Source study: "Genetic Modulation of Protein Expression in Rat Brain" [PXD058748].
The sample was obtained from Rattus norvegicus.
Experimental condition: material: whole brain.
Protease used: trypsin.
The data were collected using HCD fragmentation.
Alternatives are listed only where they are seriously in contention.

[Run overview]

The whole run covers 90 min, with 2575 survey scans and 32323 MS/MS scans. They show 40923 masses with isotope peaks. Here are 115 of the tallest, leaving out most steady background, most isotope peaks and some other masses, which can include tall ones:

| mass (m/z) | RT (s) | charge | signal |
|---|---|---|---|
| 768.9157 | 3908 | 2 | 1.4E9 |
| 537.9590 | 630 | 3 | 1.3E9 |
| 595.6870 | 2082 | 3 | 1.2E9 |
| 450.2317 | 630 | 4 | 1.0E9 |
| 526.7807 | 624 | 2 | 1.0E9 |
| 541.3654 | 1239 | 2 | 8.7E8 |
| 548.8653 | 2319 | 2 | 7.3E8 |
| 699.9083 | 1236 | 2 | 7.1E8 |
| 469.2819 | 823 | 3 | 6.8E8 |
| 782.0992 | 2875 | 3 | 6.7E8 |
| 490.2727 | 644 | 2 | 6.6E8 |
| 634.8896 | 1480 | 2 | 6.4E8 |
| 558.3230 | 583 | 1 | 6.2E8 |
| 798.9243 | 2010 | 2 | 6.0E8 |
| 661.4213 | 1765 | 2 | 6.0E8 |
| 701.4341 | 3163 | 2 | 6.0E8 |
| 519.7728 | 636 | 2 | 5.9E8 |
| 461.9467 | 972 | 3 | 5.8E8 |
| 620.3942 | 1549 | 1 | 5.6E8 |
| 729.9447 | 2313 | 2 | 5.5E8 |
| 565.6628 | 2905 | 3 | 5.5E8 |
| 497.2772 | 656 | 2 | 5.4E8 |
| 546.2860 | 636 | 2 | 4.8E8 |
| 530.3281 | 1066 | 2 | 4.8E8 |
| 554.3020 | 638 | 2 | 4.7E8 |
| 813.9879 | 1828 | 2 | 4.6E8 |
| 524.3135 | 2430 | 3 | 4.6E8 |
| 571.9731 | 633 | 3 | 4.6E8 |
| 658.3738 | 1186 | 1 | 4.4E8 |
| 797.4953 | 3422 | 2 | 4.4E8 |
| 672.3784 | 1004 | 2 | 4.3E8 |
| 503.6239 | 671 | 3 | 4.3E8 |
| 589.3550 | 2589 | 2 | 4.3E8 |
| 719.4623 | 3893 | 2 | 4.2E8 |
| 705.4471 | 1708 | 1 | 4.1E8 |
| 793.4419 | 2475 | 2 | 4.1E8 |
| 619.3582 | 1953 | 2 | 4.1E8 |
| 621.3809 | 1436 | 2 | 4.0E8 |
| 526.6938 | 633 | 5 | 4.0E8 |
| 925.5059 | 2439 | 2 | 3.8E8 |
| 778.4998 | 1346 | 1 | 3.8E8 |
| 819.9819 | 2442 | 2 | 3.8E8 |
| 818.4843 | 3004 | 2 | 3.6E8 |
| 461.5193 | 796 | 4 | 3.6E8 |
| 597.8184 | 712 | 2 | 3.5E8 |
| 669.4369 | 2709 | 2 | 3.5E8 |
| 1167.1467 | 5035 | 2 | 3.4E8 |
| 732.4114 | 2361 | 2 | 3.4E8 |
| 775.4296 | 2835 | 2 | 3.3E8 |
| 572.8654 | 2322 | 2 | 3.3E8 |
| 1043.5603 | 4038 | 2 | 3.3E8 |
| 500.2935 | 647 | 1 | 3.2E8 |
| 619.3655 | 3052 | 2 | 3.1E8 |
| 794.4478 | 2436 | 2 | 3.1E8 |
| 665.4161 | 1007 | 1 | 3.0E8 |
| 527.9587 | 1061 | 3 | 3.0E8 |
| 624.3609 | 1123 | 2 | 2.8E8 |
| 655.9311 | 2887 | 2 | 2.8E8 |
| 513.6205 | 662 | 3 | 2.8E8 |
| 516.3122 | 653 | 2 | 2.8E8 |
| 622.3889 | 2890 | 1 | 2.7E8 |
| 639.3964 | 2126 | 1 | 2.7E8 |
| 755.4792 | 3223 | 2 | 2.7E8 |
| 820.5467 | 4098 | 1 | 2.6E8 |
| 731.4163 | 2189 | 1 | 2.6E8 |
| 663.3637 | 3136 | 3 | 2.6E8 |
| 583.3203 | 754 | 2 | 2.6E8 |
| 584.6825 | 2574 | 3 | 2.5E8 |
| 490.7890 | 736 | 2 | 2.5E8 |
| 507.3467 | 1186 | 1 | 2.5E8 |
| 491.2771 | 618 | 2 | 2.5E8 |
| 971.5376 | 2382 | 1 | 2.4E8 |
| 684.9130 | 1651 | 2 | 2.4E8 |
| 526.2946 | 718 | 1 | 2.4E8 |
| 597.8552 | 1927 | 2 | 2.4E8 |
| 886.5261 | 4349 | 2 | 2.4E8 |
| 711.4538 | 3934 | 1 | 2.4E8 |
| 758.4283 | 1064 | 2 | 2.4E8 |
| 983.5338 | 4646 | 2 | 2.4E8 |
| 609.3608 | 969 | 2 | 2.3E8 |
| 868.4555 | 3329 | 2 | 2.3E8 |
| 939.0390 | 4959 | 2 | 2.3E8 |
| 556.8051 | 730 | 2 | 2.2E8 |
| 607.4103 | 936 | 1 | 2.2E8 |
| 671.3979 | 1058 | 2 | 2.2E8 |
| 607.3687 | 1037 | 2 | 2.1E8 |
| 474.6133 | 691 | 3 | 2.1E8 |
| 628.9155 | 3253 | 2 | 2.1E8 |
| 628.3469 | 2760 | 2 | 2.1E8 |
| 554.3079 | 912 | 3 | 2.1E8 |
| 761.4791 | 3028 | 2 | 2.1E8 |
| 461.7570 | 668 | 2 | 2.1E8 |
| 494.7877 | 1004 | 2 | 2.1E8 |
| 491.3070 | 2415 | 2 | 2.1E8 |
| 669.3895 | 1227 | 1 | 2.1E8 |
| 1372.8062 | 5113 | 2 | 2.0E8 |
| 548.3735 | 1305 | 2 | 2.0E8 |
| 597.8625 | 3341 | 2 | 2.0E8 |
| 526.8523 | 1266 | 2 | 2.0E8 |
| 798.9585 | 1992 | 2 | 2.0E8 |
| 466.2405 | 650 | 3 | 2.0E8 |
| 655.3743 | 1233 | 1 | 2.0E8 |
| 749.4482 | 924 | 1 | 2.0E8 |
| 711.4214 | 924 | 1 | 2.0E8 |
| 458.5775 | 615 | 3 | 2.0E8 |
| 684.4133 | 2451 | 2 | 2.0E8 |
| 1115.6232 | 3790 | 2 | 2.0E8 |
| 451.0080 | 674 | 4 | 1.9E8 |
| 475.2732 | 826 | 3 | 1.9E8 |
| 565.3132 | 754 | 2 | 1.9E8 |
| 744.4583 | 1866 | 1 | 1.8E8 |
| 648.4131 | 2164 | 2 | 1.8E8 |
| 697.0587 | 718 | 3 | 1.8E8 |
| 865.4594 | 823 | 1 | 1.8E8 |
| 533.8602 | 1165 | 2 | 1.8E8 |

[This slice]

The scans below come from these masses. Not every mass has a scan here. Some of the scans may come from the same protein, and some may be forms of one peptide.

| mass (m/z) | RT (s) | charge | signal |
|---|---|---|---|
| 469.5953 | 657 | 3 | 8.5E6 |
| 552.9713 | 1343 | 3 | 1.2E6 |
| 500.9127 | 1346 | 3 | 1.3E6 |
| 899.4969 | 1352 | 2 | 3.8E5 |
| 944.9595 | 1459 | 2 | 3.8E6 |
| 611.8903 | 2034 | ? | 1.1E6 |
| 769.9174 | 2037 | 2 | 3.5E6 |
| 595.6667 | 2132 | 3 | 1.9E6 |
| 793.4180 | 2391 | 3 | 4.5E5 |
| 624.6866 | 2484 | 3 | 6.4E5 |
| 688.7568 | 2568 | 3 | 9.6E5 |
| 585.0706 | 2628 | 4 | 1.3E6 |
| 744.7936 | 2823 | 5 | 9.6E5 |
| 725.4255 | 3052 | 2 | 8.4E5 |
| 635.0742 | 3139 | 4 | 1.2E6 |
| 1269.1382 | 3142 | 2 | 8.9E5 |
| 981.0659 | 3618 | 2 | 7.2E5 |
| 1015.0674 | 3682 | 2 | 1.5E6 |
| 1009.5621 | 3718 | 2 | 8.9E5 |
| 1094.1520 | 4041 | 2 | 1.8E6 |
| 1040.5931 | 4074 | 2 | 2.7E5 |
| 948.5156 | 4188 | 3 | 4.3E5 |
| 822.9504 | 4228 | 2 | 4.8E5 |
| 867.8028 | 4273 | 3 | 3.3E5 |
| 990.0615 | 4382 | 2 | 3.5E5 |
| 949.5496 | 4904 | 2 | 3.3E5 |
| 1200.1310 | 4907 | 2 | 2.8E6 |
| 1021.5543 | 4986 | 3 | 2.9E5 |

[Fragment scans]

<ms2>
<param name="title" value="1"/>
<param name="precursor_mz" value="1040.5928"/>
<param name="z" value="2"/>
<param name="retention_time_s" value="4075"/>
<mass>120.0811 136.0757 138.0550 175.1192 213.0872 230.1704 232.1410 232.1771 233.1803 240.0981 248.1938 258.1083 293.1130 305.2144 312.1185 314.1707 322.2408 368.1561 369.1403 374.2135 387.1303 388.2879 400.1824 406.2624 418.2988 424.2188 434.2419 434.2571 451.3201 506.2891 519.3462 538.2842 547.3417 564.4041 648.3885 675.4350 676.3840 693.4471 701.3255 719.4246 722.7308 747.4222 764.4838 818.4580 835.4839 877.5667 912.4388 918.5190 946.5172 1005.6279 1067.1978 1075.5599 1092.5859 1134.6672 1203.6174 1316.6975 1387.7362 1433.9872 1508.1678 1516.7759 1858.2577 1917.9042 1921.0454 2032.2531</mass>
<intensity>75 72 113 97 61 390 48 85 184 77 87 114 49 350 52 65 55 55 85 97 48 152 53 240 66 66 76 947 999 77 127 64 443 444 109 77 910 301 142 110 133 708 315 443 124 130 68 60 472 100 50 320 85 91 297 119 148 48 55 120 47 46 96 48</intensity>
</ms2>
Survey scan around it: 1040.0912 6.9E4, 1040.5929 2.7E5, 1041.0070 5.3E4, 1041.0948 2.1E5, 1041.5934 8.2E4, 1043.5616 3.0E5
Matched peaks:
451.3201  y1
564.4041  y2
693.4471  y3
764.4838  y4
877.5667  y5
1005.6279  y6
1134.6672  y7
434.2571  b1
547.3417  b2
676.3840  b3
747.4222  b4
818.4580  b5
946.5172  b6
1075.5599  b7
1203.6174  b8
1316.6975  b9
1387.7362  b10
1516.7759  b11
675.4350  y3-H2O
406.2624  a1
519.3462  a2
648.3885  a3
719.4246  a4
918.5190  a6
240.0981  internal QE-H2O
258.1083  internal QE
314.1707  internal LEA
400.1824  internal EAAQ
305.2144  whole tag
Putative peptide: [TMTpro]-ELEAAQEQLAELK[TMTpro]
Posterior probability: 99%
Protein: GRIP and coiled-coil domain-containing protein 1 (Gcc1, A6IEA5)

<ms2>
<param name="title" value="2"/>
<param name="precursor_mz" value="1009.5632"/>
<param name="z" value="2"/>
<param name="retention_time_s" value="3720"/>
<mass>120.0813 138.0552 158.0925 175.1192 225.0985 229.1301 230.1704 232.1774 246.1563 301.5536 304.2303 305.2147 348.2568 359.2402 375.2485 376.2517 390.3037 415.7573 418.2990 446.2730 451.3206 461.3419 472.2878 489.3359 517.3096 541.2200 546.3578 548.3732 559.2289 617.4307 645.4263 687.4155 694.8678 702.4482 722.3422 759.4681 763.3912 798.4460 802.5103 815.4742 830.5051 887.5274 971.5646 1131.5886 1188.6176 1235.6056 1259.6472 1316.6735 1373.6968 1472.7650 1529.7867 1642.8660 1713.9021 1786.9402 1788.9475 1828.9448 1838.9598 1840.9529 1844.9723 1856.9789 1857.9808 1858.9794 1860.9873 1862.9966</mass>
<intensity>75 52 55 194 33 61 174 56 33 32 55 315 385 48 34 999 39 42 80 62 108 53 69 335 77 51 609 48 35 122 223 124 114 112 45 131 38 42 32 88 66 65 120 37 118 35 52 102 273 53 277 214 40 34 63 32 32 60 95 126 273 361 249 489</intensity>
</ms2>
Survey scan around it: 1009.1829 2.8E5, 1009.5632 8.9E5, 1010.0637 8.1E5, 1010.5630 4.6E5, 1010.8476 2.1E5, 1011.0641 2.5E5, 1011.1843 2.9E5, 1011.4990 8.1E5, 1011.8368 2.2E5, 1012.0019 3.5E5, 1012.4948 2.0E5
Matched peaks:
175.1192  y1
246.1563  y2
359.2402  y3
446.2730  y4
517.3096  y5
687.4155  y7
815.4742  y8
971.5646  y10
1131.5886  y11
1188.6176  y12
1259.6472  y13
1316.6735  y14
1373.6968  y15
1472.7650  y16
1529.7867  y17
1642.8660  y18
376.2517  b1
489.3359  b2
546.3578  b3
645.4263  b4
702.4482  b5
759.4681  b6
830.5051  b7
887.5274  b8
158.0925  y1-NH3
229.1301  y2-NH3
798.4460  y8-NH3
348.2568  a1
461.3419  a2
617.4307  a4
802.5103  a7
305.2147  whole tag
Putative peptide: [TMTpro]-ALGVGGAGC[Carbamidomethyl]GVQGLASLAR
Posterior probability: 99%
Protein: F-box protein 41 (Fbxo41, A0A0G2K9A9)

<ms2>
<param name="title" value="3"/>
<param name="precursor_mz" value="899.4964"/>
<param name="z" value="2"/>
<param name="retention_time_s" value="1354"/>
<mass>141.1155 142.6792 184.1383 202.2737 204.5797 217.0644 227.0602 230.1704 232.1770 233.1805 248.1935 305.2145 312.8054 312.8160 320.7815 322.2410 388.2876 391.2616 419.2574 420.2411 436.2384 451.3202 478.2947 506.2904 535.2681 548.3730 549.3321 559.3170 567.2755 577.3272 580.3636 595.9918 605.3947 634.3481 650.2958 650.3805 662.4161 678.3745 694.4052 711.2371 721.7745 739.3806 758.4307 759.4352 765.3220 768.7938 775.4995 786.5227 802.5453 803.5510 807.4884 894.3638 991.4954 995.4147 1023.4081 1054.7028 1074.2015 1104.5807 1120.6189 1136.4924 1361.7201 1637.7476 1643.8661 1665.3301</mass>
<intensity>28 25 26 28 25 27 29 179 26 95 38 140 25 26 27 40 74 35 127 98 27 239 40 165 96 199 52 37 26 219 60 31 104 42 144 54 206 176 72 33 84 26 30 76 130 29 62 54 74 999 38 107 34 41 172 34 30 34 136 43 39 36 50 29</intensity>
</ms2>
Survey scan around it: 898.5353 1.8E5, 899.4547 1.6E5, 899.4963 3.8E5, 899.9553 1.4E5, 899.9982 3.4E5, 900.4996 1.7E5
Matched peaks:
451.3202  y1
580.3636  y2
694.4052  y3
807.4884  y4
1120.6189  y7
419.2574  b1
506.2904  b2
577.3272  b3
678.3745  b4
991.4954  b7
1104.5807  b8
1361.7201  y10-H2O
559.3170  b3-H2O
391.2616  a1
478.2947  a2
549.3321  a3
650.3805  a4
305.2145  whole tag
Putative peptide: [TMTpro]-NSATPSELNEK[TMTpro]
Posterior probability: 99%
Protein: Optineurin (Optn, Q8R5M4)
Further peaks fit a co-eluting peptide: [TMTpro]-DDDDEEIGGPK[TMTpro] [z=2] - b2 535.2681, y2 548.3730, y3 605.3947, b3 650.2958, y4 662.4161, b4 765.3220, y5 775.4995, b5 894.3638, b6 1023.4081, b7 1136.4924

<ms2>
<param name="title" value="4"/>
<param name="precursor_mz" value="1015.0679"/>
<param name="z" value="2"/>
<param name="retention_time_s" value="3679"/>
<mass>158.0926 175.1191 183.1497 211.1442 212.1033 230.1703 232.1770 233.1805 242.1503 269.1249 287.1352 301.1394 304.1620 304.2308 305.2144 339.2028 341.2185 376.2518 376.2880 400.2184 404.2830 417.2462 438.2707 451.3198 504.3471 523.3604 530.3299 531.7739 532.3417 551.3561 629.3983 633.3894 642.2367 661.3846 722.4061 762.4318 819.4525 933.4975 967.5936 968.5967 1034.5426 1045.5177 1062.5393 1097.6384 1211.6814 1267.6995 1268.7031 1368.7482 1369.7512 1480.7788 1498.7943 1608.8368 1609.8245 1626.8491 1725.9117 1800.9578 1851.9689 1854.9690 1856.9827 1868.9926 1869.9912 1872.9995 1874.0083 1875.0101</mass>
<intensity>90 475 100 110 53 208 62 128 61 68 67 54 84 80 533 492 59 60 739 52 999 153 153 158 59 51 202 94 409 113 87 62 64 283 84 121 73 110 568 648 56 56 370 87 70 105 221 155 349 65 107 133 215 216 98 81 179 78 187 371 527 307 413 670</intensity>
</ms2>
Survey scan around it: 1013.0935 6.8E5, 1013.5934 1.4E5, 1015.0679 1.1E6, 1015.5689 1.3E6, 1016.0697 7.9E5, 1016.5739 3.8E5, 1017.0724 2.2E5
Matched peaks:
175.1191  y1
304.1620  y2
417.2462  y3
530.3299  y4
629.3983  y5
967.5936  y8
1267.6995  y11
1368.7482  y12
404.2830  b1
532.3417  b2
661.3846  b3
762.4318  b4
819.4525  b5
933.4975  b6
1062.5393  b7
158.0926  y1-NH3
287.1352  y2-NH3
400.2184  y3-NH3
1608.8368  y14-NH3
1045.5177  b7-NH3
376.2880  a1
504.3471  a2
633.3894  a3
1034.5426  a7
183.1497  internal PL-CO
211.1442  internal PL
242.1503  internal LQ
339.2028  internal PLQ
341.2185  internal LQV
438.2707  internal PLQV
551.3561  internal PLQVL
305.2144  whole tag
968.5967  y8 13C
Putative peptide: [TMTpro]-VQETGNEPLQVLIER
Posterior probability: 99%
Protein: A-kinase anchoring protein 9 (Akap9, A0A0G2K548)

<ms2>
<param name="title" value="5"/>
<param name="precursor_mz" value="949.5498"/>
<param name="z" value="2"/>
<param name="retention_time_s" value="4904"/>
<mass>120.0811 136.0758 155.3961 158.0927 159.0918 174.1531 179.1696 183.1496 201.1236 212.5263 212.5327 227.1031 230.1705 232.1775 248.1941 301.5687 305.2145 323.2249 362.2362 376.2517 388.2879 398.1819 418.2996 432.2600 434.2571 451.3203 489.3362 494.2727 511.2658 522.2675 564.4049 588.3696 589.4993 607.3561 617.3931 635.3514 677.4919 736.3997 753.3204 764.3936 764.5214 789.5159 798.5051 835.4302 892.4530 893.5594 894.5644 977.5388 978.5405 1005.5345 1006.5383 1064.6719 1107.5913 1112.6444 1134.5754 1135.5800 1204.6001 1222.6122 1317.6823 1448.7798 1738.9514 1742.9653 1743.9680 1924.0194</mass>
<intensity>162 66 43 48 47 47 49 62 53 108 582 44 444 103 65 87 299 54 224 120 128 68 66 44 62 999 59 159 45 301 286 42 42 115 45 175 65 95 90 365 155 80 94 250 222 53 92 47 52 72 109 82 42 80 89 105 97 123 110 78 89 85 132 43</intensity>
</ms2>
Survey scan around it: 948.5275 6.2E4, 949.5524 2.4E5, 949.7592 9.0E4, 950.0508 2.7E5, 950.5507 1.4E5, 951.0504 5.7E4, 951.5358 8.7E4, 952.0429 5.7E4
Matched peaks:
451.3203  y1
564.4049  y2
677.4919  y3
764.5214  y4
893.5594  y5
362.2362  b1
522.2675  b2
635.3514  b3
764.3936  b4
835.4302  b5
892.4530  b6
1005.5345  b7
1134.5754  b8
494.2727  a2
607.3561  a3
736.3997  a4
977.5388  a7
201.1236  internal SL
305.2145  whole tag
978.5405  a7 13C
1135.5800  b8 13C
Putative peptide: [TMTpro]-GC[Carbamidomethyl]LEAGLESLLK[TMTpro]
Posterior probability: 99%
Protein: F-box protein 41 (Fbxo41, A0A0G2K9A9)

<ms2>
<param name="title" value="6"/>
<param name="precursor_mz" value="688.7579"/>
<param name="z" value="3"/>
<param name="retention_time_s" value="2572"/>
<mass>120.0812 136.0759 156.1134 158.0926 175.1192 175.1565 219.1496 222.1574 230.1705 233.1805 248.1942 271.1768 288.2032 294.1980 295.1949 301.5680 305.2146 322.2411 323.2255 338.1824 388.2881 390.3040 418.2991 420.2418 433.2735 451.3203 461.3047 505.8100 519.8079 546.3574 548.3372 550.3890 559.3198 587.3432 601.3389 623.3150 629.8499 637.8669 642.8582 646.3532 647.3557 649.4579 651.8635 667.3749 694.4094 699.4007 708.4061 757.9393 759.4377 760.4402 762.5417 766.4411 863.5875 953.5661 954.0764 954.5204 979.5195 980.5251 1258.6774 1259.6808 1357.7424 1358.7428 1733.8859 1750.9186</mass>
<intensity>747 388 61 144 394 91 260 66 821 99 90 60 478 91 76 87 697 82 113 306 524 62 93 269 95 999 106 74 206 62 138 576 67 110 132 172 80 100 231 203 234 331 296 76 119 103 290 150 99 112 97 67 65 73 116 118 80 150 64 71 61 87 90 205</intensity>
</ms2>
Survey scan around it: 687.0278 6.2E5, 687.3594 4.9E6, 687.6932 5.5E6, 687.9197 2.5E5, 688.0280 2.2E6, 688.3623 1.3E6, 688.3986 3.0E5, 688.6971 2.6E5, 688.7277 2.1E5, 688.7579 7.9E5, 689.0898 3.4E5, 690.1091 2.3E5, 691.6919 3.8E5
Matched peaks:
451.3203  y1
550.3890  y2
649.4579  y3
762.5417  y4
863.5875  y5
420.2418  b1
519.8079  b4 2+
601.3389  b5 2+
651.8635  b6 2+
708.4061  b7 2+
757.9393  b8 2+
642.8582  b6-H2O 2+
699.4007  b7-H2O 2+
136.0759  immonium Y
305.2146  whole tag
Putative peptide: [TMTpro]-DK[TMTpro]GEYTLVVK[TMTpro]
Posterior probability: 99%
Protein: Filamin A (Flna, A0A8I5ZV49)

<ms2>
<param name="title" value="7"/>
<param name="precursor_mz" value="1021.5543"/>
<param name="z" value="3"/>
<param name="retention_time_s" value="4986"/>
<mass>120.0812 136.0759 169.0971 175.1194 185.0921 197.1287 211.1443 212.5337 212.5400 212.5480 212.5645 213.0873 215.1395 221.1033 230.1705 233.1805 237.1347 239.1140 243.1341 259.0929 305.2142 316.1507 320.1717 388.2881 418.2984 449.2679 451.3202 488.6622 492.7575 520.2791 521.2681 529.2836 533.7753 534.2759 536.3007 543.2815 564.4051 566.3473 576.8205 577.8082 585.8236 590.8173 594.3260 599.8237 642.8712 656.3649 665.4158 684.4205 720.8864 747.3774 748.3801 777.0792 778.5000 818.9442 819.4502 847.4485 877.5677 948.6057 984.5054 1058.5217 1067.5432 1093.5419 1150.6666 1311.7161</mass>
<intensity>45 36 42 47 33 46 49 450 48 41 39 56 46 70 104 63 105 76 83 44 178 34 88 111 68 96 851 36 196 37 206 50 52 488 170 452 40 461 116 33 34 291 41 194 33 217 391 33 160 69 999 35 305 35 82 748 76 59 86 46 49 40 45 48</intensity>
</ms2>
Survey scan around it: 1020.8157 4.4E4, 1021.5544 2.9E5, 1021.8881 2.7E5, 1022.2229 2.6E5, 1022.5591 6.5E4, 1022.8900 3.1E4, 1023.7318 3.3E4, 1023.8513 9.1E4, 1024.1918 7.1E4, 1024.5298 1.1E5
Matched peaks:
451.3202  y1
566.3473  y2
665.4158  y3
778.5000  y4
877.5677  y5
948.6057  y6
1150.6666  y8
449.2679  b2
536.3007  b3
748.3801  b5
847.4485  b6
984.5054  b7
492.7575  b7 2+
543.2815  b8 2+
599.8237  b9 2+
1311.7161  b10
656.3649  b10 2+
720.8864  b11 2+
1093.5419  b18 2+
1067.5432  b8-H2O
534.2759  b8-H2O 2+
590.8173  b9-H2O 2+
818.9442  b13-H2O 2+
819.4502  a6
185.0921  internal SP
197.1287  internal TL-H2O
213.0873  internal PD
215.1395  internal TL
221.1033  internal HT-H2O
237.1347  internal VH
239.1140  internal HT
243.1341  internal LE
259.0929  internal EE
305.2142  whole tag
Putative peptide: [TMTpro]-GSSPDVHTLLEITEESDAVLVDK[TMTpro]
Posterior probability: 99%
Protein: Caveolae-associated protein 1 (Cavin1, P85125)

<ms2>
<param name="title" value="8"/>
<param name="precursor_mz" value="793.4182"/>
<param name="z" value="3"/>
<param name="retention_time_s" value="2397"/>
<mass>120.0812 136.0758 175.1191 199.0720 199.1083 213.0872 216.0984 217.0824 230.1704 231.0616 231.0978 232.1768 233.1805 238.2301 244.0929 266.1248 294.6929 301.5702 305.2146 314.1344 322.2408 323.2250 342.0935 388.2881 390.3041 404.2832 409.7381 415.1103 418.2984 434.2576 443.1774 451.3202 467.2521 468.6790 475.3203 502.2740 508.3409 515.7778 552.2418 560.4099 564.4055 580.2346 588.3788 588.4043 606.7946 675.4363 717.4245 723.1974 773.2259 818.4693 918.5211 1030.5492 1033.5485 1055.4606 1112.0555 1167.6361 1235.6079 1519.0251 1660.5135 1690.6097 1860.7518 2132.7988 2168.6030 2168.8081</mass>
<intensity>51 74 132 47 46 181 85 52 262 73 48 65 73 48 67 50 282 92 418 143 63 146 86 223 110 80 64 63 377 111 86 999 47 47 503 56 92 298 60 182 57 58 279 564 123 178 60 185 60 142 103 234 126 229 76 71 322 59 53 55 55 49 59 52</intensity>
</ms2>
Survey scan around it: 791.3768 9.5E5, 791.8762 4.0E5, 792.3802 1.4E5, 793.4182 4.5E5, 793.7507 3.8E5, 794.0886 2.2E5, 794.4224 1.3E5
Matched peaks:
451.3202  y1
588.3788  y2
294.6929  y2 2+
717.4245  y3
818.4693  y4
409.7381  y4 2+
467.2521  y5 2+
1030.5492  y6
515.7778  y6 2+
418.2984  b1
475.3203  b2
588.4043  b3
675.4363  b4
918.5211  b6
1033.5485  b7
1235.6079  b9
390.3041  a1
560.4099  a3
199.0720  internal DT-H2O
213.0872  internal PD
216.0984  internal SQ
217.0824  internal DT
231.0616  internal DD
231.0978  internal TE
244.0929  internal QD
314.1344  internal PDT
443.1774  internal PDTE
580.2346  internal PDTEH
305.2146  whole tag
Putative peptide: [TMTpro]-LGISQDDSDIPDTEHK[TMTpro]
Posterior probability: 99%
Protein: Family with sequence similarity 135, member A (Fam135a, A0A8I5ZQV8)

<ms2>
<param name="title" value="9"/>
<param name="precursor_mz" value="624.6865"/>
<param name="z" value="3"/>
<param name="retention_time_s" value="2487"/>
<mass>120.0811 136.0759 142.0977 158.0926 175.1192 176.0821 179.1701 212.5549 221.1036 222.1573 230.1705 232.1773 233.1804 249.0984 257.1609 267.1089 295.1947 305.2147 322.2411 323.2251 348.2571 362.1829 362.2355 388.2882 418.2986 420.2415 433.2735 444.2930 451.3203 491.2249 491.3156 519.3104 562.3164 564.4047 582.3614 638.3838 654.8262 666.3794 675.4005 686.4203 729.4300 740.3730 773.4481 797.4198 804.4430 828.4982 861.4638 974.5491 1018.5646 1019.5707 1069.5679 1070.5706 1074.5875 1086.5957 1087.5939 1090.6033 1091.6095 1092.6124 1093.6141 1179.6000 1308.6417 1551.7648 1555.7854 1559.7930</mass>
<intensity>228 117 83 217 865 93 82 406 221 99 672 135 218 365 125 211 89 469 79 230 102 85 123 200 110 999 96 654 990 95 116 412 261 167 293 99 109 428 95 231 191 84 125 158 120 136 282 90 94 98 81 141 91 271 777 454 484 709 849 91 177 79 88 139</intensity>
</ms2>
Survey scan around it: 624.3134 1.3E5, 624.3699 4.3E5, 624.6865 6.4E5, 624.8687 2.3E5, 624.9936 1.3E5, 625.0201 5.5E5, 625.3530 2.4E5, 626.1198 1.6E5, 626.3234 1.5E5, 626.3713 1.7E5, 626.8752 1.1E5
Matched peaks:
451.3203  y1
564.4047  y2
1179.6000  b7
1308.6417  b8
654.8262  b8 2+
773.4481  b4-NH3
305.2147  whole tag
Putative peptide: [TMTpro]-RISEMEEELK[TMTpro]
Posterior probability: 30%
Protein: Protein phosphatase 1 regulatory subunit 12A (Ppp1r12a, Q10728), if the peptide is right

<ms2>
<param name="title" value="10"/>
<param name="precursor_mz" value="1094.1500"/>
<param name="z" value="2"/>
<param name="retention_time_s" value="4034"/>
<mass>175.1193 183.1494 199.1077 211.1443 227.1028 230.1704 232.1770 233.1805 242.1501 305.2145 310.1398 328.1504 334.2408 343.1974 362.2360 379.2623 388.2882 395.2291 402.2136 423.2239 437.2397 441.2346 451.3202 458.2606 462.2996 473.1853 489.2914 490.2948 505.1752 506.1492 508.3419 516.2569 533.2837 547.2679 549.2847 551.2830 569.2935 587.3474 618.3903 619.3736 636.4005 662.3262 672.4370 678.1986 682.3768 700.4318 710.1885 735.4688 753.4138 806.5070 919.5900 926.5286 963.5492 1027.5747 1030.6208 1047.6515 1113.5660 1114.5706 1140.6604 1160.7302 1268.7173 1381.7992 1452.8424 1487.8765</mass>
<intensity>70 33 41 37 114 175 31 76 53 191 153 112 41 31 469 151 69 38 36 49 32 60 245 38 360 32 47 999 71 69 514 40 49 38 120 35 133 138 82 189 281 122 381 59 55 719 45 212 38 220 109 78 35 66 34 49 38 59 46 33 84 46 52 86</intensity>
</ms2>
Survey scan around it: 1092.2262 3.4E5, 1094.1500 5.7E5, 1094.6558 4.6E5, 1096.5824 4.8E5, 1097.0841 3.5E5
Matched peaks:
451.3202  y1
508.3419  y2
636.4005  y3
735.4688  y4
806.5070  y5
919.5900  y6
1047.6515  y7
1160.7302  y8
1487.8765  y11
362.2360  b1
490.2948  b2
587.3474  b3
700.4318  b4
926.5286  b6
1027.5747  b7
1140.6604  b8
1268.7173  b9
1381.7992  b10
1452.8424  b11
618.3903  y3-H2O
619.3736  y3-NH3
1030.6208  y7-NH3
334.2408  a1
462.2996  a2
672.4370  a4
183.1494  internal PL-CO
199.1077  internal PE-CO
211.1443  internal PL
227.1028  internal PE
242.1501  internal LQ
310.1398  internal PET-H2O
328.1504  internal PET
343.1974  internal TLQ
437.2397  internal PLPE
441.2346  internal LPET
569.2935  internal PETLQ
682.3768  internal PETLQL
305.2145  whole tag
Putative peptide: [TMTpro]-GQPLPETLQLAVQGK[TMTpro]
Posterior probability: 99%
Protein: SWI/SNF-related matrix-associated actin-dependent regulator of chromatin a2 (Smarca2, Q6DUH4)

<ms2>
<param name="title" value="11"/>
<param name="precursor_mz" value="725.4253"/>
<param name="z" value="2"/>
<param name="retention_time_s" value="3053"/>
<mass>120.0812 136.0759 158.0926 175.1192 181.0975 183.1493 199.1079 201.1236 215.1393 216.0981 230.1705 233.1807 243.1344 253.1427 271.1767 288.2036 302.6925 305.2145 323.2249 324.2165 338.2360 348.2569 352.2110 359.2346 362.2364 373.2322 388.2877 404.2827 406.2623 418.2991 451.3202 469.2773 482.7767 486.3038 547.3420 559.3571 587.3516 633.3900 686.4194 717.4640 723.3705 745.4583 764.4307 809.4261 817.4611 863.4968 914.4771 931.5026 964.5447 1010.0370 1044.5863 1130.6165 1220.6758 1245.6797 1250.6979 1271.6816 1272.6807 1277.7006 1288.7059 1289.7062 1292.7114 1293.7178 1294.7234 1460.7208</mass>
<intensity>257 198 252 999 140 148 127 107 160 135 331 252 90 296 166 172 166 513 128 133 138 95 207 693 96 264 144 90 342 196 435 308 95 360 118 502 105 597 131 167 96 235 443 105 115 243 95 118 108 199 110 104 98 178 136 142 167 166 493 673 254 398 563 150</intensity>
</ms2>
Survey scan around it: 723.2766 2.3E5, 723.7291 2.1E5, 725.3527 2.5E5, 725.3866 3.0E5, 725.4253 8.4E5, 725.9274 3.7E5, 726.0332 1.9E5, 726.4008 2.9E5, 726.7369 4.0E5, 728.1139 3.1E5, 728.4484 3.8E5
Matched peaks:
175.1192  y1
288.2036  y2
486.3038  y4
587.3516  y5
686.4194  y6
817.4611  y7
931.5026  y8
1044.5863  y9
406.2623  b1
633.3900  b3
764.4307  b4
863.4968  b5
964.5447  b6
158.0926  y1-NH3
271.1767  y2-NH3
469.2773  y4-NH3
914.4771  y8-NH3
305.2145  whole tag
Putative peptide: [TMTpro]-TLNMVTPTLR
Posterior probability: 99%
Protein: protein-tyrosine-phosphatase (Ptprm, A0A0G2K8V0)

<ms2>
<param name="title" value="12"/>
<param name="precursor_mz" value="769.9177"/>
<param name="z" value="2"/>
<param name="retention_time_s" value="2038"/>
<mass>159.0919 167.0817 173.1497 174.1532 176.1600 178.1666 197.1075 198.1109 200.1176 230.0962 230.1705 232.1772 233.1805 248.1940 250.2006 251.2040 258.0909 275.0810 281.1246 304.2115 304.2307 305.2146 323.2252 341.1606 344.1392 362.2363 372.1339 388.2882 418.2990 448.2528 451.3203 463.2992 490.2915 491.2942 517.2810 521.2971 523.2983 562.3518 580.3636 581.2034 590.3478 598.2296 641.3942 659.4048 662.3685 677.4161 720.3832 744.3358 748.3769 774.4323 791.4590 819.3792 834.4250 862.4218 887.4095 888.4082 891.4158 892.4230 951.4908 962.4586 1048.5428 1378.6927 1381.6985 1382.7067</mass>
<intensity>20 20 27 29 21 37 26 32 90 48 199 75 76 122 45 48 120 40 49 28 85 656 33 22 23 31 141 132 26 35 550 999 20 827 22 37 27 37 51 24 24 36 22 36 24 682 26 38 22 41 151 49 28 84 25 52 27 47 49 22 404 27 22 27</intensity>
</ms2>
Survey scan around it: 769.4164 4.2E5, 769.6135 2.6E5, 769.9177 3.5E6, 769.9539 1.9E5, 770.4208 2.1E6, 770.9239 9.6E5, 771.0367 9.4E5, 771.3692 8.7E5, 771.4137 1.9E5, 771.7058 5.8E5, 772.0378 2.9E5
Matched peaks:
451.3203  y1
580.3636  y2
677.4161  y3
791.4590  y4
951.4908  y5
1048.5428  y6
491.2942  b1
748.3769  b3
862.4218  b4
562.3518  y2-H2O
659.4048  y3-H2O
774.4323  y4-NH3
463.2992  a1
720.3832  a3
834.4250  a4
230.0962  internal PC[Carbamidomethyl]-CO
258.0909  internal PC[Carbamidomethyl]
275.0810  internal C[Carbamidomethyl]N
372.1339  internal PC[Carbamidomethyl]N
598.2296  internal PC[Carbamidomethyl]NPE
159.0919  immonium W
305.2146  whole tag
Putative peptide: [TMTpro]-WPC[Carbamidomethyl]NPEK[TMTpro]
Posterior probability: 99%
Protein: Phosphoenolpyruvate carboxykinase [GTP], mitochondrial (Pck2, F1LQJ7)

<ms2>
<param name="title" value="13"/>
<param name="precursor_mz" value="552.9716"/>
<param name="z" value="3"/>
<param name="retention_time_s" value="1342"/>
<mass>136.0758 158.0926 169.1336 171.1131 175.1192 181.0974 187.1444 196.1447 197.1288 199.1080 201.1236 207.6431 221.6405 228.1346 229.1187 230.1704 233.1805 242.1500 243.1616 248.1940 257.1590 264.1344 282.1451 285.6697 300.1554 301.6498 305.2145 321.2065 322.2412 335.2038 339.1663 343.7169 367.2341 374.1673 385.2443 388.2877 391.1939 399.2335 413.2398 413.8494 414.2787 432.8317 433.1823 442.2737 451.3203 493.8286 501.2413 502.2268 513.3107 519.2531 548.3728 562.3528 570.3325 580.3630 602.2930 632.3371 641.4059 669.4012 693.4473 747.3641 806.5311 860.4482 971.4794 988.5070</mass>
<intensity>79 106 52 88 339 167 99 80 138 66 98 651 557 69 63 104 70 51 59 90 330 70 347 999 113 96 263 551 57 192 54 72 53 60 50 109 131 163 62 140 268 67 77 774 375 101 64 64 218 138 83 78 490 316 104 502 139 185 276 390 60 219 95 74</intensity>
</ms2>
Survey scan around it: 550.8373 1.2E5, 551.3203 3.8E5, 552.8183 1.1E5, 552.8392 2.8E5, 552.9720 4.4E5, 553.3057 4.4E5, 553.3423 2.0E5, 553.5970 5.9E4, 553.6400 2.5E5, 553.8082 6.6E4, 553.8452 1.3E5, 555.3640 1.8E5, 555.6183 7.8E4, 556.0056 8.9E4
Matched peaks:
175.1192  y1
391.1939  y3
519.2531  y4
632.3371  y5
747.3641  y6
860.4482  y7
988.5070  y8
442.2737  b1
221.6405  b1 2+
513.3107  b2
257.1590  b2 2+
570.3325  b3
285.6697  b3 2+
669.4012  b4
335.2038  b4 2+
399.2335  b5 2+
158.0926  y1-NH3
374.1673  y3-NH3
501.2413  y4-H2O
502.2268  y4-NH3
971.4794  y8-NH3
414.2787  a1
641.4059  a4
201.1236  internal ID-CO
228.1346  internal VQ
229.1187  internal ID
242.1500  internal QI
305.2145  whole tag
Putative peptide: [TMTpro]-HAGVQIDLQSER
Posterior probability: 99%
Protein: A-kinase anchoring protein 9 (Akap9, A0A0G2K548)

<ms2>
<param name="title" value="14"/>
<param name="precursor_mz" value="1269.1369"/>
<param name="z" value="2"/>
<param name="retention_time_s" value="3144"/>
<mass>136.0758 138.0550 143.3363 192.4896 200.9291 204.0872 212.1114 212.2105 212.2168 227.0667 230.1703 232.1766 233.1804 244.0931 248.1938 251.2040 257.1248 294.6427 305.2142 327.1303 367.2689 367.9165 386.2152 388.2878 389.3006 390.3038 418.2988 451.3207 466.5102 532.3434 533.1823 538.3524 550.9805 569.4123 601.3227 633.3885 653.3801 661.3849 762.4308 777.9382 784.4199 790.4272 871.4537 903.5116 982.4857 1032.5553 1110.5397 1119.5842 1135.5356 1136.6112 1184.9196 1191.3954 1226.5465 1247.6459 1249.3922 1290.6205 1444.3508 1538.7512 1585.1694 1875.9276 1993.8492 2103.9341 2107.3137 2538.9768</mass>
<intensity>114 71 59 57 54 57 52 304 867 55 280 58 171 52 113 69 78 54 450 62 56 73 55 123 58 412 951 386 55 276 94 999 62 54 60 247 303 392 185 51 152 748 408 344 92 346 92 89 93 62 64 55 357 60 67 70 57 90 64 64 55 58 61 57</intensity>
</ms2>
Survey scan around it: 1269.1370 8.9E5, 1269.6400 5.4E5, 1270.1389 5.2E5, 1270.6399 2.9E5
Matched peaks:
451.3207  y1
538.3524  y2
653.3801  y3
784.4199  y4
871.4537  y5
418.2988  b1
532.3434  b2
661.3849  b3
790.4272  b4
903.5116  b5
1032.5553  b6
1119.5842  b7
1247.6459  b8
982.4857  y6-NH3
1110.5397  y7-NH3
390.3038  a1
633.3885  a3
762.4308  a4
244.0931  internal NE
257.1248  internal QQ
136.0758  immonium Y
305.2142  whole tag
Putative peptide: [TMTpro]-INEELESQYQQSMDSK[TMTpro]
Posterior probability: 99%
Protein: Small acidic protein (C1h11orf58, A6I8D2)

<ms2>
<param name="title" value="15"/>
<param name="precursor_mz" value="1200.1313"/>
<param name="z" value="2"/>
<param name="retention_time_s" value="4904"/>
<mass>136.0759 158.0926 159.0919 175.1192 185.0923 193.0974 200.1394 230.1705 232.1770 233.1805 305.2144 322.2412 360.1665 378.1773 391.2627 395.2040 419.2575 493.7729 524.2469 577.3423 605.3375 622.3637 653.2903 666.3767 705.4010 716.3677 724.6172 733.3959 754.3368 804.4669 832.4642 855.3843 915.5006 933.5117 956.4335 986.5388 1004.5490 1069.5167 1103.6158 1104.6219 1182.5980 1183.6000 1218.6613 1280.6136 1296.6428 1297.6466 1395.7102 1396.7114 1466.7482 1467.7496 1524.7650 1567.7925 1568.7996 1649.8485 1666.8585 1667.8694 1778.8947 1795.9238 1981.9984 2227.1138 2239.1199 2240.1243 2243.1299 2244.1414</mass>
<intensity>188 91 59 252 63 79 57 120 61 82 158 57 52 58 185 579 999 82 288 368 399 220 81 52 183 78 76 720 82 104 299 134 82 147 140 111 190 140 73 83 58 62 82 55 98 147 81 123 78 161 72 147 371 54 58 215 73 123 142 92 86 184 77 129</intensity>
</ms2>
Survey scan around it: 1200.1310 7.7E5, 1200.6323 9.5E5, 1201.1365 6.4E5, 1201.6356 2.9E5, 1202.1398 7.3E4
Matched peaks:
175.1192  y1
395.2040  y3
524.2469  y4
653.2903  y5
754.3368  y6
855.3843  y7
956.4335  y8
1069.5167  y9
1182.5980  y10
1296.6428  y11
1395.7102  y12
1466.7482  y13
1567.7925  y14
1666.8585  y15
419.2575  b1
605.3375  b2
733.3959  b3
832.4642  b4
933.5117  b5
1004.5490  b6
1103.6158  b7
158.0926  y1-NH3
378.1773  y3-NH3
1649.8485  y15-NH3
716.3677  b3-NH3
915.5006  b5-H2O
986.5388  b6-H2O
391.2627  a1
577.3423  a2
705.4010  a3
804.4669  a4
136.0759  immonium Y
159.0919  immonium W
305.2144  whole tag
1104.6219  b7 13C
1183.6000  y10 13C
1297.6466  y11 13C
1396.7114  y12 13C
Putative peptide: [TMTpro]-NWQVTAVNILTTTEEGYR
Posterior probability: 99%
Protein: Glutamate receptor 1 (Gria1, P19490)

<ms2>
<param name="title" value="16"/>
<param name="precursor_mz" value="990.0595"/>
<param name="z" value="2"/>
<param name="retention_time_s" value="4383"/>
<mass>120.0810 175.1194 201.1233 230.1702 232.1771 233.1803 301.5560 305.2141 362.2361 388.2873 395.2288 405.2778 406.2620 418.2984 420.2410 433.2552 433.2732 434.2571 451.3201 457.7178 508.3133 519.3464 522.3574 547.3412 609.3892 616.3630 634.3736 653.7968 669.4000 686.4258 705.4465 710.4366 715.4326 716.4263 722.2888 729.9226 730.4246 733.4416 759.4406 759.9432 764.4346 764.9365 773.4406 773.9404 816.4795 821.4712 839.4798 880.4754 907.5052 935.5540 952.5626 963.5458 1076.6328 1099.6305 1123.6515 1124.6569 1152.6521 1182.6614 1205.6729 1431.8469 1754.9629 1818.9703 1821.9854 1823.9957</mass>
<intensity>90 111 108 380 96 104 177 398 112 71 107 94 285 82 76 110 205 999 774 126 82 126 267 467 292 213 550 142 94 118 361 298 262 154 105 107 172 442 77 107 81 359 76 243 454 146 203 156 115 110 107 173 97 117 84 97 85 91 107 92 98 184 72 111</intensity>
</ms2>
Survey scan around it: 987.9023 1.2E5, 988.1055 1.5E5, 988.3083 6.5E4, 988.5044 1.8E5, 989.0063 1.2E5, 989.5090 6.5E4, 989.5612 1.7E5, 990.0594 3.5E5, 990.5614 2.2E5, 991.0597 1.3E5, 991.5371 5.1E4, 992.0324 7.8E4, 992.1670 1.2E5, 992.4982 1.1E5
Matched peaks:
451.3201  y1
522.3574  y2
609.3892  y3
710.4366  y4
839.4798  y5
952.5626  y6
1099.6305  y7
434.2571  b1
547.3412  b2
634.3736  b3
733.4416  b4
880.4754  b5
821.4712  y5-H2O
1182.6614  y8-CH4SO
616.3630  b3-H2O
715.4326  b4-H2O
816.4795  b5-CH4SO
963.5458  b6-CH4SO
1076.6328  b7-CH4SO
1205.6729  b8-CH4SO
406.2620  a1
519.3464  a2
705.4465  a4
201.1233  internal LS
120.0810  immonium F
305.2141  whole tag
Putative peptide: [TMTpro]-ELSVM[Oxidation]FIETSAK[TMTpro]
Posterior probability: 99%
Protein: a variant or close relative of Ras-related protein Rab-1A (Rab1A, Q6NYB7)

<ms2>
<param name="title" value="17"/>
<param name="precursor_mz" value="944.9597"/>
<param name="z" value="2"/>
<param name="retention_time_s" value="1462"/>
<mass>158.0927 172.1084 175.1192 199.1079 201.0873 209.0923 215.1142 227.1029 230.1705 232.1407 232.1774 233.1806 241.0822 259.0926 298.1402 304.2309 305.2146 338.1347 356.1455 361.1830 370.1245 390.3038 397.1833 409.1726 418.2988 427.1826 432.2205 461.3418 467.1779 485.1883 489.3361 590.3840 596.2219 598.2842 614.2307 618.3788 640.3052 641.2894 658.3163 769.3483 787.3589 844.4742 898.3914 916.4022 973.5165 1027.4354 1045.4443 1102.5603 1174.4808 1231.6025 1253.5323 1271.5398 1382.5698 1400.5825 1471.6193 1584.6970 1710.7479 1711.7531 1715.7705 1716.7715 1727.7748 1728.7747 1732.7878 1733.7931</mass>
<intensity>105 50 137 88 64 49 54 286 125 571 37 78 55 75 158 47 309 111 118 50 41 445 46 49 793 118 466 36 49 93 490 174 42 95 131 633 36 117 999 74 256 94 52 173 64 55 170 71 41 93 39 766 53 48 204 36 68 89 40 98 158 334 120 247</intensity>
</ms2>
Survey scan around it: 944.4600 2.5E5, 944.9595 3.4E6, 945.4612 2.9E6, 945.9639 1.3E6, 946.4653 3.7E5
Matched peaks:
175.1192  y1
232.1407  y2
361.1830  y3
432.2205  y4
658.3163  y6
787.3589  y7
916.4022  y8
1045.4443  y9
1174.4808  y10
1271.5398  y11
1400.5825  y12
1471.6193  y13
418.2988  b1
489.3361  b2
618.3788  b3
844.4742  b5
973.5165  b6
1102.5603  b7
1231.6025  b8
158.0927  y1-NH3
215.1142  y2-NH3
640.3052  y6-H2O
641.2894  y6-NH3
769.3483  y7-H2O
898.3914  y8-H2O
1027.4354  y9-H2O
1253.5323  y11-H2O
1382.5698  y12-H2O
390.3038  a1
461.3418  a2
590.3840  a3
199.1079  internal EP-CO
201.0873  internal AE
209.0923  internal EP-H2O
227.1029  internal EP
241.0822  internal EE-H2O
259.0926  internal EE
298.1402  internal AEP
338.1347  internal EPE-H2O
356.1455  internal EPE
427.1826  internal AEPE
485.1883  internal EPEE
614.2307  internal PEEEE
305.2146  whole tag
Putative peptide: [TMTpro]-LAEPEEEEPEAEGR
Posterior probability: 99%
Protein: Matrix remodeling associated 7 (Mxra7, A0ABK0M2I8)

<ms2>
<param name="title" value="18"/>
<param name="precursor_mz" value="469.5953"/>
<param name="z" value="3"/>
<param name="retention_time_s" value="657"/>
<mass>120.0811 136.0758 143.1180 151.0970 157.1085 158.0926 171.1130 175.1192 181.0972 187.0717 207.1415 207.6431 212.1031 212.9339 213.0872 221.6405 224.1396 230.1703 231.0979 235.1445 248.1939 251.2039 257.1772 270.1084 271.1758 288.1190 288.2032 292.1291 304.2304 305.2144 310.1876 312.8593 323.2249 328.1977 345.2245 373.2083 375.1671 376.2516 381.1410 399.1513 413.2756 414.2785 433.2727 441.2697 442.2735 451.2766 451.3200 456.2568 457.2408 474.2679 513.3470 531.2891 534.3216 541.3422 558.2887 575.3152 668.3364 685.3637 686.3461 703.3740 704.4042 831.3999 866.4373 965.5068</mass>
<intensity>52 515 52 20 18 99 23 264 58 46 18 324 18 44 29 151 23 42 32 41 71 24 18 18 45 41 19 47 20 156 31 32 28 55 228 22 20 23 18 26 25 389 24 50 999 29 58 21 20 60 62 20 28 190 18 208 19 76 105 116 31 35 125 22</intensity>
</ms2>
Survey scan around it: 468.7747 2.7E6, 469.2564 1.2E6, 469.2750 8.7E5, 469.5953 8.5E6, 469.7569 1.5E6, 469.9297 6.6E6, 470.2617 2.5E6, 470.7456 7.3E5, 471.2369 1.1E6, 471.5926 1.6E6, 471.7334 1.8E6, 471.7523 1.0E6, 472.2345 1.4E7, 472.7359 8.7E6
Matched peaks:
175.1192  y1
288.2032  y2
345.2245  y3
474.2679  y4
575.3152  y5
703.3740  y6
866.4373  y7
965.5068  y8
442.2735  b1
221.6405  b1 2+
541.3422  b2
271.1758  b2 2+
704.4042  b3
157.1085  y1-H2O
158.0926  y1-NH3
328.1977  y3-NH3
456.2568  y4-H2O
457.2408  y4-NH3
558.2887  y5-NH3
685.3637  y6-H2O
686.3461  y6-NH3
414.2785  a1
513.3470  a2
143.1180  internal GI-CO
171.1130  internal GI
187.0717  internal EG
213.0872  internal TE-H2O
231.0979  internal TE
270.1084  internal TEG-H2O
288.1190  internal TEG
292.1291  internal YQ
136.0758  immonium Y
305.2144  whole tag
Putative peptide: [TMTpro]-HVYQTEGIR
Posterior probability: 99%
Protein: Solute carrier family 25 member 33 (Slc25a33, B2RZ89)

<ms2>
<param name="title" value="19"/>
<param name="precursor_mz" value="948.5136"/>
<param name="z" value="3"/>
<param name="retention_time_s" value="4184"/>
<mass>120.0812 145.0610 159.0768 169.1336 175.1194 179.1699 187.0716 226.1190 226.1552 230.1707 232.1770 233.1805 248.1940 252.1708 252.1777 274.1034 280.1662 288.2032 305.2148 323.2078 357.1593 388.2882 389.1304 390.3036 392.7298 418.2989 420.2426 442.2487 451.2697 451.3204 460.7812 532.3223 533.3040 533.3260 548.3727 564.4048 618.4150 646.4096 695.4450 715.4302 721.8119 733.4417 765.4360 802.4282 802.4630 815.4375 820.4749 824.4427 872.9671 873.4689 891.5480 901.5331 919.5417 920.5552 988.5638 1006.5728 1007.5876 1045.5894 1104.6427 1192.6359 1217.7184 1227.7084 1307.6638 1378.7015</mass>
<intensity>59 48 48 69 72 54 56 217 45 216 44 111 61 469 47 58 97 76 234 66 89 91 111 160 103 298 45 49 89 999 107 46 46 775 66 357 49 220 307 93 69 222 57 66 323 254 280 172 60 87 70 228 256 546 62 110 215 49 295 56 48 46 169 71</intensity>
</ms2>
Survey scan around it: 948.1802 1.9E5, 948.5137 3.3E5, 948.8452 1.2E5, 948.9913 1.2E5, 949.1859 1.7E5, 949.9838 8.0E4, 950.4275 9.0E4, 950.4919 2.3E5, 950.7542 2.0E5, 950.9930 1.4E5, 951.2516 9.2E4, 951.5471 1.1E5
Matched peaks:
451.3204  y1
564.4048  y2
695.4450  y3
920.5552  y5
460.7812  y5 2+
1007.5876  y6
1104.6427  y7
1217.7184  y8
418.2989  b1
533.3260  b2
646.4096  b3
733.4417  b4
820.4749  b5
919.5417  b6
1006.5728  b7
1192.6359  b9
1307.6638  b10
1378.7015  b11
715.4302  b4-H2O
802.4630  b5-H2O
901.5331  b6-H2O
988.5638  b7-H2O
1045.5894  b8-H2O
390.3036  a1
618.4150  a3
891.5480  a6
145.0610  internal SG
159.0768  internal GE-CO
187.0716  internal GE
226.1190  internal PQ
274.1034  internal SGE
357.1593  internal PQM
389.1304  internal SGED
305.2148  whole tag
Putative peptide: [TMTpro]-LDLSSVSGEDATM[Oxidation]LPSPQMLK[TMTpro]
Posterior probability: 90%
Protein: Phosphoinositide phospholipase C (Plch2, A0A8I6GLE1)

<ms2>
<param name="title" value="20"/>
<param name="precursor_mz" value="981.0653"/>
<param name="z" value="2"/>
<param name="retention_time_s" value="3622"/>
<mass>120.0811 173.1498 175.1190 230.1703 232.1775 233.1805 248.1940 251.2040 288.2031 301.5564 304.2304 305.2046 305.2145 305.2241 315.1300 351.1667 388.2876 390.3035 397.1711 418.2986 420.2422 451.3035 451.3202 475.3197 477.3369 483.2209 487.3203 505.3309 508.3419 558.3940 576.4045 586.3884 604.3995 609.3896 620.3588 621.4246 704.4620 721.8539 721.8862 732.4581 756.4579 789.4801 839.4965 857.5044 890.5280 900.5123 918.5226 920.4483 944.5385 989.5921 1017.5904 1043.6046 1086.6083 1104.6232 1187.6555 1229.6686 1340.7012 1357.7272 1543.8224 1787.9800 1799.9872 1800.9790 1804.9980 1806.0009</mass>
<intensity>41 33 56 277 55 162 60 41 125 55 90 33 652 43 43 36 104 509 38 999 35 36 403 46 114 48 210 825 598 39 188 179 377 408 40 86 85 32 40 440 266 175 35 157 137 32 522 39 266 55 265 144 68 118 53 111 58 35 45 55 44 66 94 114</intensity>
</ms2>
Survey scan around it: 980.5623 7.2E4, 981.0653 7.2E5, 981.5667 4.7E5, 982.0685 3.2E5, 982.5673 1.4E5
Matched peaks:
451.3202  y1
508.3419  y2
609.3896  y3
756.4579  y4
857.5044  y5
944.5385  y6
1043.6046  y7
1229.6686  y9
1357.7272  y10
1543.8224  y12
418.2986  b1
505.3309  b2
604.3995  b3
732.4581  b4
789.4801  b5
918.5226  b6
1017.5904  b7
1104.6232  b8
839.4965  y5-H2O
1340.7012  y10-NH3
487.3203  b2-H2O
586.3884  b3-H2O
900.5123  b6-H2O
1086.6083  b8-H2O
1187.6555  b9-H2O
390.3035  a1
477.3369  a2
576.4045  a3
704.4620  a4
890.5280  a6
989.5921  a7
315.1300  internal QGE
120.0811  immonium F
305.2145  whole tag
Putative peptide: [TMTpro]-LSVQGEVSTFTGK[TMTpro]
Posterior probability: 99%
Protein: Malectin (Mlec, Q5FVQ4)

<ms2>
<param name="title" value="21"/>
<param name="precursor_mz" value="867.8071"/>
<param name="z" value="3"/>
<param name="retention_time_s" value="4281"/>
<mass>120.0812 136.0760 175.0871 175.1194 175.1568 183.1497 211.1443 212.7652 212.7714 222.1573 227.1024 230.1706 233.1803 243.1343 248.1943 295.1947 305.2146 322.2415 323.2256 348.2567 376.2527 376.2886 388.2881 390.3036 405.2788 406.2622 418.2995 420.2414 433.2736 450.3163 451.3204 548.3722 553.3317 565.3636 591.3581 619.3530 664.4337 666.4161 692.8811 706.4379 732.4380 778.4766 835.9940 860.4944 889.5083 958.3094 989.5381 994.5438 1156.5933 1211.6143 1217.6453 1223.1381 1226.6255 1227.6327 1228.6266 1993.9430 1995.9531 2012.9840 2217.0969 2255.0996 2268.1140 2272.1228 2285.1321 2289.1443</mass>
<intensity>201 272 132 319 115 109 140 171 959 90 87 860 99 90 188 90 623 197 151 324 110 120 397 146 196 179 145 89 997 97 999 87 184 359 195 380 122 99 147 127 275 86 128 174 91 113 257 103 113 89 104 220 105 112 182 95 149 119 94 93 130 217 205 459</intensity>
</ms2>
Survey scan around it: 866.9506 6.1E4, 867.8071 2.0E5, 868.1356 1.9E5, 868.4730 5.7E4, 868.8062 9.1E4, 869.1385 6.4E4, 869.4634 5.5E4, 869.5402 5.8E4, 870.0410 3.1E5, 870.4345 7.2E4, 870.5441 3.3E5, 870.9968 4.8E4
Matched peaks:
451.3204  y1
565.3636  y2
664.4337  y3
778.4766  y4
994.5438  y6
692.8811  y9 2+
433.2736  b1
619.3530  b2
732.4380  b3
860.4944  b4
989.5381  b5
1217.6453  b7
889.5083  y5-H2O
1211.6143  y8-NH3
405.2788  a1
591.3581  a2
136.0760  immonium Y
305.2146  whole tag
Putative peptide: [TMTpro]-QWLQEIDRYASENVNK[TMTpro]
Posterior probability: 99%
Protein: Ras-related protein Rab-1A (Rab1A, Q6NYB7) (or a close relative)

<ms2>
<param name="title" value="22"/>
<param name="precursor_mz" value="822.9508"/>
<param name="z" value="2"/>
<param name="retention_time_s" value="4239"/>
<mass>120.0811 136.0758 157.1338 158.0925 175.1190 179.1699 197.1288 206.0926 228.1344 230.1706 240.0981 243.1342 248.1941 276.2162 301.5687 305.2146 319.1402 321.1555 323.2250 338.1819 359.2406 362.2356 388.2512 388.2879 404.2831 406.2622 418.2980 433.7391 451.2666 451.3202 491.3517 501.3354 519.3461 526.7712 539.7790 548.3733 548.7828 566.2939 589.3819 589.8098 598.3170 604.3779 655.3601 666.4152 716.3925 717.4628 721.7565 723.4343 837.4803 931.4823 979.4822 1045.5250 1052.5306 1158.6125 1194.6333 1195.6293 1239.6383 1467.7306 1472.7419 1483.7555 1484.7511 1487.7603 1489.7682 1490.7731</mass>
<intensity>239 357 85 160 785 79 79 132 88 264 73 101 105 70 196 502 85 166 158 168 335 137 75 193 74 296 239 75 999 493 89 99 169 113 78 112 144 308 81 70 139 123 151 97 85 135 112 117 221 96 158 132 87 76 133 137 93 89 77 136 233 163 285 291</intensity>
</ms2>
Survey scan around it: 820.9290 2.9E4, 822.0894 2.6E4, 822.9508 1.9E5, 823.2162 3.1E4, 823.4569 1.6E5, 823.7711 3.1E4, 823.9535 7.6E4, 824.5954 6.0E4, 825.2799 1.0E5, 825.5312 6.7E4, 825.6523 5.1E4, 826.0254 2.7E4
Matched peaks:
175.1190  y1
338.1819  y2
451.2666  y3
566.2939  y4
979.4822  y8
1239.6383  y10
406.2622  b1
519.3461  b2
666.4152  b3
723.4343  b4
837.4803  b5
1194.6333  b8
158.0925  y1-NH3
321.1555  y2-NH3
501.3354  b2-H2O
491.3517  a2
228.1344  internal NI
243.1342  internal IE
319.1402  internal FGN
120.0811  immonium F
136.0758  immonium Y
305.2146  whole tag
1195.6293  b8 13C
Putative peptide: [TMTpro]-TIFGNIEDIYR
Posterior probability: 99%
Protein: Rho guanine nucleotide exchange factor 4 (Arhgef4, D3ZKB4)

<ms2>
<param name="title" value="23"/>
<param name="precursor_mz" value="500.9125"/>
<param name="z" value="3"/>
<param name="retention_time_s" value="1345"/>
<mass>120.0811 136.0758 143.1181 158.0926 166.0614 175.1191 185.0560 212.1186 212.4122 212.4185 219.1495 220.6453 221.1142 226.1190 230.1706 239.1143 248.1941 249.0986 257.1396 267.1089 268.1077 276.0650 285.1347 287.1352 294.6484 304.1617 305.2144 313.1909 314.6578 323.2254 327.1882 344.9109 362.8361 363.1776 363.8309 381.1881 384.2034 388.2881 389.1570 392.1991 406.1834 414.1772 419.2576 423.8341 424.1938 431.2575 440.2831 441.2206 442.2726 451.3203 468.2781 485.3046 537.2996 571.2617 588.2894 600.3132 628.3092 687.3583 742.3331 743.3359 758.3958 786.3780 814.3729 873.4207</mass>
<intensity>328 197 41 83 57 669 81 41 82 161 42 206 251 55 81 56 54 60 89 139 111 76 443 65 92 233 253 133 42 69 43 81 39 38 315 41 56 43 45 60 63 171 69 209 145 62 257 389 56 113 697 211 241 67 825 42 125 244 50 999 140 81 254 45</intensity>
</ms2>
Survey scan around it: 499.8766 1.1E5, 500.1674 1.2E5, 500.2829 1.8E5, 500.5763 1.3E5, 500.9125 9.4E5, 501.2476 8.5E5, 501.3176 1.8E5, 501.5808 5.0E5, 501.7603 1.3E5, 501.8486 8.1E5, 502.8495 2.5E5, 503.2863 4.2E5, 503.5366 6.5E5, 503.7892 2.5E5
Matched peaks:
175.1191  y1
304.1617  y2
441.2206  y3
221.1142  y3 2+
588.2894  y4
294.6484  y4 2+
687.3583  y5
758.3958  y6
873.4207  y7
468.2781  b1
628.3092  b2
743.3359  b3
814.3729  b4
158.0926  y1-NH3
287.1352  y2-NH3
424.1938  y3-NH3
571.2617  y4-NH3
440.2831  a1
600.3132  a2
786.3780  a4
239.1143  internal HE-CO
249.0986  internal HE-H2O
257.1396  internal FH-CO
267.1089  internal HE
276.0650  internal C[Carbamidomethyl]D
285.1347  internal FH
384.2034  internal VFH
414.1772  internal FHE
120.0811  immonium F
136.0758  immonium Y
305.2144  whole tag
Putative peptide: [TMTpro]-YC[Carbamidomethyl]DAVFHER
Posterior probability: 99%
Protein: Transcriptional repressor CTCF (Ctcf, Q9R1D1)

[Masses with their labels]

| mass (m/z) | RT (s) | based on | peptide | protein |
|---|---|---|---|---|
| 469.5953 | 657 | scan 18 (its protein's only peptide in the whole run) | [TMTpro]-HVYQTEGIR | Slc25a33 (rests on one peptide) |
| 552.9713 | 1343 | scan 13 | [TMTpro]-HAGVQIDLQSER | Akap9 |
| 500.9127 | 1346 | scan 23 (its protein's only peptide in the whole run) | [TMTpro]-YC[Carbamidomethyl]DAVFHER | Ctcf (rests on one peptide) |
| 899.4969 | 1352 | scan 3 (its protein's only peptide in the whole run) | [TMTpro]-NSATPSELNEK[TMTpro] | Optn (rests on one peptide) |
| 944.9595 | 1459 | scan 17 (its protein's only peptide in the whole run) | [TMTpro]-LAEPEEEEPEAEGR | Mxra7 (rests on one peptide) |
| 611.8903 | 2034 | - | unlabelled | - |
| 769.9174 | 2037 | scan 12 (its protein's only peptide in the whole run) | [TMTpro]-WPC[Carbamidomethyl]NPEK[TMTpro] | Pck2 (rests on one peptide) |
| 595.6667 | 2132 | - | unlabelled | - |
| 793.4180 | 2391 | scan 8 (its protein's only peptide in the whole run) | [TMTpro]-LGISQDDSDIPDTEHK[TMTpro] | Fam135a (rests on one peptide) |
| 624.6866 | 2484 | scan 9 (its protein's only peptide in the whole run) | [TMTpro]-RISEMEEELK[TMTpro] (only a guess) | Ppp1r12a, if the peptide is right (rests on one peptide) |
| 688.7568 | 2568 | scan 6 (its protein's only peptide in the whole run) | [TMTpro]-DK[TMTpro]GEYTLVVK[TMTpro] | Flna (rests on one peptide) |
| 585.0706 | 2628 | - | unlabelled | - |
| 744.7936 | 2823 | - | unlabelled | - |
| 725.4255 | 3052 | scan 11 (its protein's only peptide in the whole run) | [TMTpro]-TLNMVTPTLR | Ptprm (rests on one peptide) |
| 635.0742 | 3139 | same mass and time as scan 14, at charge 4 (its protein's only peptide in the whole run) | [TMTpro]-INEELESQYQQSMDSK[TMTpro] | C1h11orf58 (rests on one peptide) |
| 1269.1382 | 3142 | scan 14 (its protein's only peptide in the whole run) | [TMTpro]-INEELESQYQQSMDSK[TMTpro] | C1h11orf58 (rests on one peptide) |
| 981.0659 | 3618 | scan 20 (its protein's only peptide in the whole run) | [TMTpro]-LSVQGEVSTFTGK[TMTpro] | Mlec (rests on one peptide) |
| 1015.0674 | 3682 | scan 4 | [TMTpro]-VQETGNEPLQVLIER | Akap9 |
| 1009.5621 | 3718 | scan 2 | [TMTpro]-ALGVGGAGC[Carbamidomethyl]GVQGLASLAR | Fbxo41 |
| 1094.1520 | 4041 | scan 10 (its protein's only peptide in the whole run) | [TMTpro]-GQPLPETLQLAVQGK[TMTpro] | Smarca2 (rests on one peptide) |
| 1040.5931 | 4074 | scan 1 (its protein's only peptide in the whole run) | [TMTpro]-ELEAAQEQLAELK[TMTpro] | Gcc1 (rests on one peptide) |
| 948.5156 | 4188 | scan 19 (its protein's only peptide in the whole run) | [TMTpro]-LDLSSVSGEDATM[Oxidation]LPSPQMLK[TMTpro] | Plch2 (rests on one peptide) |
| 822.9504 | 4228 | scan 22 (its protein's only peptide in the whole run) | [TMTpro]-TIFGNIEDIYR | Arhgef4 (rests on one peptide) |
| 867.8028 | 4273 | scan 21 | [TMTpro]-QWLQEIDRYASENVNK[TMTpro] | Rab1A (or a close relative) |
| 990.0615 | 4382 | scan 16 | [TMTpro]-ELSVM[Oxidation]FIETSAK[TMTpro] | a variant or close relative of Rab1A |
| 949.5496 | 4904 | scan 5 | [TMTpro]-GC[Carbamidomethyl]LEAGLESLLK[TMTpro] | Fbxo41 |
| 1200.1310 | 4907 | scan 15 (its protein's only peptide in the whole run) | [TMTpro]-NWQVTAVNILTTTEEGYR | Gria1 (rests on one peptide) |
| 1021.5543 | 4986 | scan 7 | [TMTpro]-GSSPDVHTLLEITEESDAVLVDK[TMTpro] | Cavin1 |

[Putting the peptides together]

- Scans 2 and 5: 2 peptides of F-box protein 41 (Fbxo41, A0A0G2K9A9). These scans cover residues 640-651 and 745-763 of its 952 residues.
- Scans 4 and 13: 2 peptides of A-kinase anchoring protein 9 (Akap9, A0A0G2K548). These scans cover residues 1140-1154 and 2752-2763 of its 3847 residues.
- Scans 16 and 21: 2 peptides of Ras-related protein Rab-1A (Rab1A, Q6NYB7) or of its close relatives.